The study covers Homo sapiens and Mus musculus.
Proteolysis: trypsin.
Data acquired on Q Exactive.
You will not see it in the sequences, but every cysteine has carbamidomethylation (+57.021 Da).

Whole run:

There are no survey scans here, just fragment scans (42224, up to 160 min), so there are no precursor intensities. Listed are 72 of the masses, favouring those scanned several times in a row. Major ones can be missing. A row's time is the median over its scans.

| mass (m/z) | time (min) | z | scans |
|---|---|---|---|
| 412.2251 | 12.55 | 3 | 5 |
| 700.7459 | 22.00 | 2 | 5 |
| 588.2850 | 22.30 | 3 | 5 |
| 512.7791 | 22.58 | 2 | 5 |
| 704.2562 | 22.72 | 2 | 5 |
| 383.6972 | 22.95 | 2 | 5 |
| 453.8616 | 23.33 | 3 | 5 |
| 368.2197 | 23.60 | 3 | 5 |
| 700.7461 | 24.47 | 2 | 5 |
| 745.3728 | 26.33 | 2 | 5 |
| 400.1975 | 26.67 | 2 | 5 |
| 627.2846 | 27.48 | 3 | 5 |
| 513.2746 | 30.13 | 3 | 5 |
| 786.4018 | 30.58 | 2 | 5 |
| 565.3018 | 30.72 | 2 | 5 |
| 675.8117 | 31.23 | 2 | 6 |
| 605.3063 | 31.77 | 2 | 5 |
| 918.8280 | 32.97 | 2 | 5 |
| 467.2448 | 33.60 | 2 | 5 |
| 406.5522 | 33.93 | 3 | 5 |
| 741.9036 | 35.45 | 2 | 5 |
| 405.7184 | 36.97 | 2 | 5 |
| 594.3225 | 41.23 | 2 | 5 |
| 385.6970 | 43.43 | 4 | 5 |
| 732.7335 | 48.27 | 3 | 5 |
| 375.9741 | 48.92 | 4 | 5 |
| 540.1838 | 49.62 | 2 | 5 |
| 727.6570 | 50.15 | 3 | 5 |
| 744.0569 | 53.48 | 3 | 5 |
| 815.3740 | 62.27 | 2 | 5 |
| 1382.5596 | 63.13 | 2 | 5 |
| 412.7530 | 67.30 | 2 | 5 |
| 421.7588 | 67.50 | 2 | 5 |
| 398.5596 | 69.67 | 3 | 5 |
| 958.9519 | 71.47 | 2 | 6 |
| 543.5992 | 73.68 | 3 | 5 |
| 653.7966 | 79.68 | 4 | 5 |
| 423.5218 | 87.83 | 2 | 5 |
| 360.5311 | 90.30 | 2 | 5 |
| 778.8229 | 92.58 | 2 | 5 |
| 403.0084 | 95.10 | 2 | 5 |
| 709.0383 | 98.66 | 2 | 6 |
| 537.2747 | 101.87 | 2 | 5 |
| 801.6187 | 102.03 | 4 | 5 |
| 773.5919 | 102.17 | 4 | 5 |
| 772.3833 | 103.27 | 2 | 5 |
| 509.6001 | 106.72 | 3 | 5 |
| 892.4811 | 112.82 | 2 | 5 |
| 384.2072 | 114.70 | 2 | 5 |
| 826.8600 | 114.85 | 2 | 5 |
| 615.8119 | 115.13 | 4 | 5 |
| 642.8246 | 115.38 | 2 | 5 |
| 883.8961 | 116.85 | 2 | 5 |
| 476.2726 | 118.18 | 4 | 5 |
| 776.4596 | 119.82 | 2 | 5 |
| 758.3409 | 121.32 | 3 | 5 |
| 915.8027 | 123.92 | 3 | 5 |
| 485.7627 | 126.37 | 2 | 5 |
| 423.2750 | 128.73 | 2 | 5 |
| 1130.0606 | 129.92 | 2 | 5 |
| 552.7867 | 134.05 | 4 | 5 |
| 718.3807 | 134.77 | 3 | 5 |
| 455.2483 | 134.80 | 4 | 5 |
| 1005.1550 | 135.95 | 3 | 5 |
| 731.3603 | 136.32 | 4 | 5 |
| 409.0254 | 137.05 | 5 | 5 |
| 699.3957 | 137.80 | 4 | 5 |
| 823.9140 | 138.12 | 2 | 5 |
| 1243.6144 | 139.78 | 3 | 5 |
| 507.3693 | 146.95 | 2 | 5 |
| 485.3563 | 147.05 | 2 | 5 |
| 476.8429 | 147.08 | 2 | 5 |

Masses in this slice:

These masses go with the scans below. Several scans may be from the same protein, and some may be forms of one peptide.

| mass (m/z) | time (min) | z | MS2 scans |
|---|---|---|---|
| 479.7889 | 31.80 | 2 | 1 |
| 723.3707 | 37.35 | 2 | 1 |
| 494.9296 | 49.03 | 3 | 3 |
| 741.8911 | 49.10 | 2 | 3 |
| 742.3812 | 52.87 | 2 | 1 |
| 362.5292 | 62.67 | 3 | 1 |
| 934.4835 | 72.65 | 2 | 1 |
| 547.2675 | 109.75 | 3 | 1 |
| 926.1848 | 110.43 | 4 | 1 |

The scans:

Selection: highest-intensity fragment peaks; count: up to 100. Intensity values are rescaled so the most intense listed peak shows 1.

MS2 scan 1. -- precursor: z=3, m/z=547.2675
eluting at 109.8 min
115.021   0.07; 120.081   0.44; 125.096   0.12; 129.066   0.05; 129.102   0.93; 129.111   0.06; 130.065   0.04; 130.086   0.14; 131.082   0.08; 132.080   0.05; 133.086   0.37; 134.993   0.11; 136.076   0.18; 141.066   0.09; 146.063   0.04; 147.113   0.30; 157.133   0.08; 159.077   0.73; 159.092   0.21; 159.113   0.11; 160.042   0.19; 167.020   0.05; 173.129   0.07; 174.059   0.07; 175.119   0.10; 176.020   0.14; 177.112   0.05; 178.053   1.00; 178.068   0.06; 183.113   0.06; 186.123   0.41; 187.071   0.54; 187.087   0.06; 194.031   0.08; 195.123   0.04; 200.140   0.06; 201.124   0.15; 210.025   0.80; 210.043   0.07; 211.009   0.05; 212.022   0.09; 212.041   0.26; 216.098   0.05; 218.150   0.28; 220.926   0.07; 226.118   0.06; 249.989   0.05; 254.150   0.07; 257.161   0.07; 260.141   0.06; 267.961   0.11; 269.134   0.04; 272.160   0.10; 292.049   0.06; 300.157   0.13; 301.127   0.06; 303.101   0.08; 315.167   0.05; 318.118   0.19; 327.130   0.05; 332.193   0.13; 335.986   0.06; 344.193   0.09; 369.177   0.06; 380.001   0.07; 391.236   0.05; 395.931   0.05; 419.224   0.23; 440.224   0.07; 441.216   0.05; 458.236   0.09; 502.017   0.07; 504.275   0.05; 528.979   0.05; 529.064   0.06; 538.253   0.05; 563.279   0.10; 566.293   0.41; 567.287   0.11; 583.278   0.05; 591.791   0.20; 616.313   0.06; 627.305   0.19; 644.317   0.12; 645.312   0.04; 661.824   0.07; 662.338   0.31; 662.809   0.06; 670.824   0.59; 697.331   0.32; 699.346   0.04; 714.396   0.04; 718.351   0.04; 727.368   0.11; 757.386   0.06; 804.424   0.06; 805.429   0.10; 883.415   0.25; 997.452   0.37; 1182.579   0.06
Possible sequences:
1. DAISAGKNWMFSNAK (99%)
Ion assignments: 129.10: y1-H2O | 159.08: a2 | 670.82: y12(2+) | 187.07: b2 | 120.08: imm(F) | 186.12: internal-GK | 566.29: y5 | 997.45: y8 | 697.33: y6 | 147.11: y1 | 218.15: y2 | 883.42: y7 | 419.22: y4 | 159.09: imm(W) | 591.79: y10(2+) | 627.31: y11(2+) | 201.12: y2-NH3 | 130.09: y1-NH3 | 332.19: y3 | 300.16: b3 | 727.37: y13(2+) | 272.16: a3 | 563.28: y9(2+) | 344.19: internal-SAGK | 257.16: internal-AGK | 661.82: y12-H2O(2+) | 1182.58: y10 | 369.18: b4-H2O | 757.39: b8 | 301.13: internal-NW | 200.14: y2-H2O | 129.07: internal-AG | 583.28: y10-NH3(2+) | 216.10: internal-SAG | 315.17: y3-NH3 | 718.35: y13-H2O(2+)

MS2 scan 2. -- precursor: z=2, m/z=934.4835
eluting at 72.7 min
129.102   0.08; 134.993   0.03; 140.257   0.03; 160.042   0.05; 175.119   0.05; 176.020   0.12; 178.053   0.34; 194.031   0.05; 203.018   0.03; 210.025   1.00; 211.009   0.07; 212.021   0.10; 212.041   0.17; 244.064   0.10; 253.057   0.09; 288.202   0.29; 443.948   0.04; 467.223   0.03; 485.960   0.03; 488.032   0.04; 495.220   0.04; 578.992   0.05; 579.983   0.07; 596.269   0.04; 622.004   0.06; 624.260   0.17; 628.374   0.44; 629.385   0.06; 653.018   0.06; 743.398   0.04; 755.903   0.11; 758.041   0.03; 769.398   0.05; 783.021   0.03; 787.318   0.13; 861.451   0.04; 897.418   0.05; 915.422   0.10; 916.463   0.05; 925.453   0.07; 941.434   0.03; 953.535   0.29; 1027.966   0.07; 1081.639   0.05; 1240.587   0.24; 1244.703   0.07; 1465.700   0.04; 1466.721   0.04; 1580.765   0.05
Possible sequences:
1. LEDHEYKPLDPKDIR (99%)
Ion assignments: 628.37: y5 | 288.20: y2 | 953.54: y8 | 1240.59: b10 | 624.26: b5 | 787.32: b6 | 755.90: y12(2+) | 915.42: b7 | 1244.70: y10 | 1081.64: y9 | 175.12: y1 | 1580.77: b13 | 897.42: b7-H2O | 596.27: a5 | 495.22: b4 | 743.40: y6 | 467.22: a4

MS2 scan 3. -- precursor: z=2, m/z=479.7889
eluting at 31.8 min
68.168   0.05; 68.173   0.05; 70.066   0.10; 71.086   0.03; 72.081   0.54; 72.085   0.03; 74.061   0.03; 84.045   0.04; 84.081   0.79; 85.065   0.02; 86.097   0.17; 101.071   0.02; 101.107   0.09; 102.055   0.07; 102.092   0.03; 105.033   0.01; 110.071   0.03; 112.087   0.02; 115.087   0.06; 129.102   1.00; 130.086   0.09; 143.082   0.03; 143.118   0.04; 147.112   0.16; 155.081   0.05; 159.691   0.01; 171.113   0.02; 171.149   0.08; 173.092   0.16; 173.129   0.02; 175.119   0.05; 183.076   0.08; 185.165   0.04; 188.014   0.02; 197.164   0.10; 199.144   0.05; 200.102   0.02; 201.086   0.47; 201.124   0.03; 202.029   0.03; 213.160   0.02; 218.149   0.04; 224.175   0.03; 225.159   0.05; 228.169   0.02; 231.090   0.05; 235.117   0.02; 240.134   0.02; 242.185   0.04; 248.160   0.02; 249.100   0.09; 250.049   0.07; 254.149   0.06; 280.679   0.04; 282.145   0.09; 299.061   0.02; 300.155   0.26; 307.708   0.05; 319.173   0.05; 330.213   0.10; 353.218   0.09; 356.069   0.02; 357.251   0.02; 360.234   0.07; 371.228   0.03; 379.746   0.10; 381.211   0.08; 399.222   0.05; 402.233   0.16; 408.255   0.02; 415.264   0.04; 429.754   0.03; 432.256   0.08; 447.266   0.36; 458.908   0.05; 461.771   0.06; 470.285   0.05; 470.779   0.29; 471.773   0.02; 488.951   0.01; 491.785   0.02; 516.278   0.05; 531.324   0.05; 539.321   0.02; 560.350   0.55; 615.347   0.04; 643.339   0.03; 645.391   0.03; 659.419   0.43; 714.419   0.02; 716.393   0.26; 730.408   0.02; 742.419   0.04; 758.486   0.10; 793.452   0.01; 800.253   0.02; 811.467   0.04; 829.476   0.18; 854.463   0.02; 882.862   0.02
Possible sequences:
1. EAVVISGRK (99%)
Ion assignments: 129.10: y1-H2O | 84.08: imm(K-NH3) | 560.35: y5 | 72.08: imm(V) | 201.09: b2 | 659.42: y6 | 447.27: y4 | 470.78: p-H2O(2+) | 300.16: b3 | 86.10: imm(L/I) | 147.11: y1 | 173.09: a2 | 330.21: y6(2+) | 379.75: y7(2+) | 758.49: y7 | 130.09: y1-NH3 | 282.15: b3-H2O | 101.11: imm(K) | 381.21: b4-H2O | 171.15: internal-VV-CO | 183.08: b2-H2O | 102.06: a1 | 360.23: y3 | 199.14: internal-VV | 399.22: b4 | 185.17: internal-VI-CO | 280.68: y5(2+) | 415.26: y8(2+) | 143.12: internal-AV-CO | 84.05: imm(E-H2O) | 201.12: internal-IS | 371.23: a4 | 171.11: internal-AV | 213.16: internal-VI | 173.13: internal-IS-CO | 112.09: imm(R-NH3)

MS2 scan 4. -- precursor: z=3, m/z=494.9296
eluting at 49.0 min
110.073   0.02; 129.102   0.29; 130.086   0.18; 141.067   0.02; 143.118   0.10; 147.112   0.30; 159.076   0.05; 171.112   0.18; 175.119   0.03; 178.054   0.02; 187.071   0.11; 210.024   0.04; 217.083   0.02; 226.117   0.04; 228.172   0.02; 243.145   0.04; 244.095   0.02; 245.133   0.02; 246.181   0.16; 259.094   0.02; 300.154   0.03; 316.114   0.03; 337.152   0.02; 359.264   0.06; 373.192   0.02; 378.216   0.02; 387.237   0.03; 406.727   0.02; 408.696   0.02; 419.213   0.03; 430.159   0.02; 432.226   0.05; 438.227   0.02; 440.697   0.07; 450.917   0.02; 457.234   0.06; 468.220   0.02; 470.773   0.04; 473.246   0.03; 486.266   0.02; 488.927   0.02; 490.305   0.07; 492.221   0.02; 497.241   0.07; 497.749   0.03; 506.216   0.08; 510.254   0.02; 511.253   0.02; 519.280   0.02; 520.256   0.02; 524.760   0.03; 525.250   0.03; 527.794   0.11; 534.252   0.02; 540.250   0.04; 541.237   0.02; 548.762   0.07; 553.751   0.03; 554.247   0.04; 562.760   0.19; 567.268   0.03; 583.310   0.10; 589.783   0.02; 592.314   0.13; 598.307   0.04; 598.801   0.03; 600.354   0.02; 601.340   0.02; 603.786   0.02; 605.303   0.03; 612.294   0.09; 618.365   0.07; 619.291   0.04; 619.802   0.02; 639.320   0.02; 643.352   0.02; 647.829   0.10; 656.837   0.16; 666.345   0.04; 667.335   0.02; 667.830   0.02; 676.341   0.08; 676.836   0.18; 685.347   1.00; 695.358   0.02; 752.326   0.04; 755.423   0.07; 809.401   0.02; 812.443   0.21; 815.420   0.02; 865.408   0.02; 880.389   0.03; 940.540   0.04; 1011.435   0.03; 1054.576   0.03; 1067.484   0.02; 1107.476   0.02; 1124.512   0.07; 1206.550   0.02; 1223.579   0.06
Possible sequences:
1. LGEENKGHQMLVK (99%)
Ion assignments: 685.35: y12(2+) | 147.11: y1 | 129.10: y1-H2O | 812.44: y7 | 562.76: b10(2+) | 130.09: y1-NH3 | 171.11: b2 | 676.84: y12-NH3(2+) | 246.18: y2 | 656.84: y11(2+) | 592.31: y10(2+) | 187.07: internal-GE | 527.79: y9(2+) | 647.83: y11-H2O(2+) | 583.31: y10-H2O(2+) | 143.12: a2 | 676.34: y12-H2O(2+) | 1124.51: b10 | 618.37: y5 | 755.42: y6 | 490.31: y4 | 497.24: b9(2+) | 457.23: y12(3+) | 359.26: y3 | 159.08: internal-GE-CO | 470.77: y8(2+) | 554.25: b10-NH3(2+) | 940.54: y8 | 243.15: internal-NK | 300.15: b3 | 1054.58: y9 | 316.11: internal-GEE | 553.75: b10-H2O(2+) | 110.07: imm(H) | 228.17: y2-H2O | 259.09: internal-EE | 488.93: p-H2O(3+) | 430.16: internal-GEEN | 438.23: y11(3+) | 245.13: internal-ML | 406.73: y7(2+) | 865.41: b8 | 378.22: y6(2+) | 244.10: internal-EN | 519.28: y9-NH3(2+) | 1107.48: b10-NH3 | 601.34: y5-NH3 | 373.19: internal-QML

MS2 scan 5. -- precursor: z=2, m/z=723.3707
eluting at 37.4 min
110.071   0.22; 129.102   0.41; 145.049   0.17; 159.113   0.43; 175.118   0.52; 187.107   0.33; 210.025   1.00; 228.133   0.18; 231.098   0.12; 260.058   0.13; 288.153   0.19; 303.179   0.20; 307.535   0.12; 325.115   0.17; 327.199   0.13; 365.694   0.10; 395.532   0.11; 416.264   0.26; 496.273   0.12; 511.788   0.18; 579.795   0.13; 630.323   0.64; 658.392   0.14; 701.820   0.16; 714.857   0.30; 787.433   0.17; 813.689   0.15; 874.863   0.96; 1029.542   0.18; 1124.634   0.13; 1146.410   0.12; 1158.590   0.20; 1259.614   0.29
Possible sequences:
1. SVTENQENKLQR (99%)
Ion assignments: 630.32: y10(2+) | 175.12: y1 | 159.11: a2 | 187.11: b2 | 714.86: p-NH3(2+) | 1259.61: y10 | 416.26: y3 | 303.18: y2 | 1158.59: y9 | 288.15: b3 | 1029.54: y8 | 787.43: y6 | 658.39: y5 | 579.80: y9(2+) | 231.10: internal-TE

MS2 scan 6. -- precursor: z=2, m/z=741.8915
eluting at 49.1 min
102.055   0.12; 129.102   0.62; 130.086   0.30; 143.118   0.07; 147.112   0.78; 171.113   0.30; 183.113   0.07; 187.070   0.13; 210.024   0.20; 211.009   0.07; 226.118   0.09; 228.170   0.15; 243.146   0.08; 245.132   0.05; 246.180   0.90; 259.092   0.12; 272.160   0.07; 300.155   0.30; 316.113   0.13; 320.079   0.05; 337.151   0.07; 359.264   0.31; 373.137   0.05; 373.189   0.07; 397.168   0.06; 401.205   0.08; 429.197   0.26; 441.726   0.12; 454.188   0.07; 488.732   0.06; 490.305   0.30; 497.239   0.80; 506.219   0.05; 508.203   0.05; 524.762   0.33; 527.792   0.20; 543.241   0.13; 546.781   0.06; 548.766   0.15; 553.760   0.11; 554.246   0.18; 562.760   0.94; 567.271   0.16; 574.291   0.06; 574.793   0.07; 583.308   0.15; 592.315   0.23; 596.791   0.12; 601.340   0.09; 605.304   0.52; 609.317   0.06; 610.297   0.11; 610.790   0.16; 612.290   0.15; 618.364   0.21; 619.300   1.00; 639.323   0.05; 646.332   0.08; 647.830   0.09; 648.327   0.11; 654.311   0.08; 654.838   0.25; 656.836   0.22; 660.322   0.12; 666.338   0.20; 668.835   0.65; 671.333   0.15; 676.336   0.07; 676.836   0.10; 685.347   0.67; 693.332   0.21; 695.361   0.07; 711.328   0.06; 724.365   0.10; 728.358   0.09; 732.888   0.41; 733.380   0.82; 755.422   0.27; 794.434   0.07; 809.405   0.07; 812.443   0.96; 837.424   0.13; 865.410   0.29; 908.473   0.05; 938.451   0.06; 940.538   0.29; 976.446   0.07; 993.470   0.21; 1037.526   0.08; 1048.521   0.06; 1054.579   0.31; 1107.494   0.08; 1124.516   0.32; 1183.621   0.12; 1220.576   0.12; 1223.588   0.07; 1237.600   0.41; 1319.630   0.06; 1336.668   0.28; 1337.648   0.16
Same neutral mass as scan 4, at another charge and at about the same time. Recurring here: that scan's y6, y7, y8, y9, y9(2+), y10(2+), y11(2+) and y12(2+).
Possible sequences:
1. LGEENKGHQMLVK (99%)
Ion assignments: 619.30: b11(2+) | 812.44: y7 | 562.76: b10(2+) | 246.18: y2 | 733.38: p-NH3(2+) | 497.24: b9(2+) | 147.11: y1 | 685.35: y12(2+) | 668.84: b12(2+) | 129.10: y1-H2O | 732.89: p-H2O(2+) | 1237.60: b11 | 1124.52: b10 | 359.26: y3 | 1054.58: y9 | 130.09: y1-NH3 | 490.31: y4 | 171.11: b2 | 300.16: b3 | 940.54: y8 | 865.41: b8 | 1336.67: b12 | 755.42: y6 | 429.20: b4 | 592.32: y10(2+) | 656.84: y11(2+) | 993.47: b9 | 618.36: y5 | 527.79: y9(2+) | 554.25: b10-NH3(2+) | 610.79: b11-NH3(2+) | 228.17: y2-H2O | 583.31: y10-H2O(2+) | 671.33: b6 | 187.07: internal-GE | 316.11: internal-GEE | 837.42: a8 | 543.24: b5 | 102.06: imm(E) | 1183.62: y10 | 259.09: internal-EE | 660.32: b12-NH3(2+) | 1220.58: b11-NH3 | 553.76: b10-H2O(2+) | 610.30: b11-H2O(2+) | 648.33: y11-NH3(2+) | 676.84: y12-NH3(2+) | 647.83: y11-H2O(2+) | 728.36: b7 | 601.34: y5-NH3 | 243.15: internal-NK | 1107.49: b10-NH3 | 654.31: b6-NH3 | 401.21: a4 | 976.45: b9-NH3 | 373.19: internal-QML | 454.19: internal-GHQM | 272.16: a3 | 143.12: a2 | 676.34: y12-H2O(2+) | 1319.63: b12-NH3 | 711.33: b7-NH3 | 488.73: b9-NH3(2+) | 373.14: internal-EEN | 245.13: internal-ML

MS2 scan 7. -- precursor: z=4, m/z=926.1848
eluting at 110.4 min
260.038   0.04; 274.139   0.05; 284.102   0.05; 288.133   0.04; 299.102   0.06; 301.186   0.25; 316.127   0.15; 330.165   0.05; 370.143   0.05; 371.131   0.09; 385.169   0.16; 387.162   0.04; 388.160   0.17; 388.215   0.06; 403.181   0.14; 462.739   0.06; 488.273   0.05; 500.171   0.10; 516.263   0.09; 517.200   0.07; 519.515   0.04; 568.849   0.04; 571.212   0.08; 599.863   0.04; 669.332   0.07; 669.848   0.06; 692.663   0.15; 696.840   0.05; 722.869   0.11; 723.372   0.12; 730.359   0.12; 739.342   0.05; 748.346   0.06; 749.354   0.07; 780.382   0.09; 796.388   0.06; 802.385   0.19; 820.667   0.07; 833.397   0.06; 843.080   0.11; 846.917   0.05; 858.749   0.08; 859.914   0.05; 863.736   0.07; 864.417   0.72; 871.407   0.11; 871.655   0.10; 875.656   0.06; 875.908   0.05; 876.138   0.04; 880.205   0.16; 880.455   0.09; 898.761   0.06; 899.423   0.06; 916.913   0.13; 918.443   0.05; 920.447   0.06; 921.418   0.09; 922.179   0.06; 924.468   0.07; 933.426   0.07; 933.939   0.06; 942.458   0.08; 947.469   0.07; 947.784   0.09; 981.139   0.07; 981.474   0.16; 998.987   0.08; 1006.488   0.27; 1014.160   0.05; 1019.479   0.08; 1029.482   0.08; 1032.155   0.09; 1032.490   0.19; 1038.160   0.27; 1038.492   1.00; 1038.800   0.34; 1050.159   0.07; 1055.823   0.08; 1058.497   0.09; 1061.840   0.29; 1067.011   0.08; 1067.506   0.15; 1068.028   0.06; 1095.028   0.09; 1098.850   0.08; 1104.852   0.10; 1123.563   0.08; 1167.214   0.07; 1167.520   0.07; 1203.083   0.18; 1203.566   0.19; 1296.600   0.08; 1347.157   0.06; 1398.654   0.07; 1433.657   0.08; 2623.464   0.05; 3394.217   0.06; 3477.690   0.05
Possible sequences: unknown

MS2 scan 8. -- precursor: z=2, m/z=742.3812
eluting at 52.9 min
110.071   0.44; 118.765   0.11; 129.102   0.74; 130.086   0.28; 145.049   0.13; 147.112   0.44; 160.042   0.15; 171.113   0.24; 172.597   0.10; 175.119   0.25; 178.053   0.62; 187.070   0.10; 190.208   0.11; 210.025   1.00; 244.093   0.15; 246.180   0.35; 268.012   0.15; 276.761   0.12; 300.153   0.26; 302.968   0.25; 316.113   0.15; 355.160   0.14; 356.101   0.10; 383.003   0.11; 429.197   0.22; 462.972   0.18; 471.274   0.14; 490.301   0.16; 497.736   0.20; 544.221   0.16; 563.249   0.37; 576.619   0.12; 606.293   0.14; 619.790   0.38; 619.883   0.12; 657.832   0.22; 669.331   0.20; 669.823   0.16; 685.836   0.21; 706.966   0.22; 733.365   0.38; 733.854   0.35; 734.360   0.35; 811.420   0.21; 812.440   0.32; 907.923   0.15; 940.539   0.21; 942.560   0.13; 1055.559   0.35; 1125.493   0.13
Compared with scan 6, this peptide measures about 0.98 Da heavier. The peaks in common include that scan's b2, b3, b4, y1, y2, y4, y7 and y8. Shifted by that mass, divided by the ion's charge: that scan's b5 to 544.22, b9(2+) to 497.74, b10 to 1125.49, b10(2+) to 563.25, b11(2+) to 619.79.
Possible sequences:
1. LGEEN(deam)KGHQMLVK (99%)
Ion assignments: 129.10: y1-H2O | 110.07: imm(H) | 147.11: y1 | 619.79: b11(2+) | 733.37: p-H2O(2+) | 563.25: b10(2+) | 733.85: p-NH3(2+) | 734.36: p-NH3(2+) isotope | 246.18: y2 | 1055.56: y9 | 812.44: y7 | 130.09: y1-NH3 | 300.15: b3 | 171.11: b2 | 429.20: b4 | 940.54: y8 | 685.84: y12(2+) | 669.33: b12(2+) | 497.74: b9(2+) | 544.22: b5 | 490.30: y4 | 316.11: internal-GEE | 1125.49: b10 | 187.07: internal-GE

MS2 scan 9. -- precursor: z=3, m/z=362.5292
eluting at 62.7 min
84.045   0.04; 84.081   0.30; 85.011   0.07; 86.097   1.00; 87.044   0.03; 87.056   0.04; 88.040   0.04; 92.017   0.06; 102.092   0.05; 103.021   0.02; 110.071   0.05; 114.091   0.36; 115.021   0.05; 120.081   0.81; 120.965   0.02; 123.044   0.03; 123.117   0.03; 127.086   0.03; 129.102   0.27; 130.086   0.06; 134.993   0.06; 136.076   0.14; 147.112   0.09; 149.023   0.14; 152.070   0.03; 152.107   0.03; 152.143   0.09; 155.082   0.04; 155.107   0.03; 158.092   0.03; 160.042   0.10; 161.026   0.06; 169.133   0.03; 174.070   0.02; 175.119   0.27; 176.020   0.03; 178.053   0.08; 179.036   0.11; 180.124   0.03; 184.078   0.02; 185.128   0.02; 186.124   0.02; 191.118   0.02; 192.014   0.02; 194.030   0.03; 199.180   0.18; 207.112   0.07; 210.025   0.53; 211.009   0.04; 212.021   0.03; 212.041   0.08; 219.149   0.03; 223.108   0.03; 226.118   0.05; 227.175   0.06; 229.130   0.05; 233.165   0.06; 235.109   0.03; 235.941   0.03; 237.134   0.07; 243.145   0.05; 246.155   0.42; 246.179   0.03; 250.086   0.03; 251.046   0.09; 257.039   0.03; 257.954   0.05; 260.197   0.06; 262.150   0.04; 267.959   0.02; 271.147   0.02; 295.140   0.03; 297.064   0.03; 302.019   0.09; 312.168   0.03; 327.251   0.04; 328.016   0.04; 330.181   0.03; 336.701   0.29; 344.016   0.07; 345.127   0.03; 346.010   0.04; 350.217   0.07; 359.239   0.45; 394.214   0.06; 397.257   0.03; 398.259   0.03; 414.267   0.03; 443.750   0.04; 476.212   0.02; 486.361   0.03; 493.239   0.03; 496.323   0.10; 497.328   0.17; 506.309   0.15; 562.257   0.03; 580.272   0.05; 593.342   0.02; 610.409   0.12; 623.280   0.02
Possible sequences:
1. NKSYSFIAR (99%)
Ion assignments: 86.10: imm(L/I) | 120.08: imm(F) | 359.24: y3 | 246.16: y2 | 84.08: imm(K-NH3) | 175.12: y1 | 506.31: y4 | 136.08: imm(Y) | 580.27: b5 | 226.12: b2-NH3 | 243.15: b2 | 229.13: y2-NH3 | 87.06: a1 | 330.18: b3 | 562.26: b5-H2O | 493.24: b4 | 312.17: b3-H2O | 158.09: y1-NH3 | 180.12: y3(2+) | 476.21: b4-NH3 | 593.34: y5

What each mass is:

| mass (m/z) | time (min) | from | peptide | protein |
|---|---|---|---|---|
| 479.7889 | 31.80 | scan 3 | EAVVISGRK | MTHFD2 |
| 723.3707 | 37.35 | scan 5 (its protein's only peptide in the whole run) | SVTENQENKLQR | MED17 (rests on one peptide) |
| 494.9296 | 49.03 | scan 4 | LGEENKGHQMLVK | CHERP |
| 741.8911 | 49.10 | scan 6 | LGEENKGHQMLVK | CHERP |
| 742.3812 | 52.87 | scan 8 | LGEEN(deam)KGHQMLVK | CHERP |
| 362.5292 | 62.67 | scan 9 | NKSYSFIAR | CHERP |
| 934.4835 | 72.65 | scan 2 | LEDHEYKPLDPKDIR | CHERP |
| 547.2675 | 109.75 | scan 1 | DAISAGKNWMFSNAK | CHERP |
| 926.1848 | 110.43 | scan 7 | unknown | - |

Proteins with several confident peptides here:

- Scans 1, 2, 4, 6, 8 and 9: 4 peptides of Calcium homeostasis endoplasmic reticulum protein (CHERP, Q8IWX8). These scans cover residues 171-185, 661-675, 839-851 and 900-908 of its 916 residues.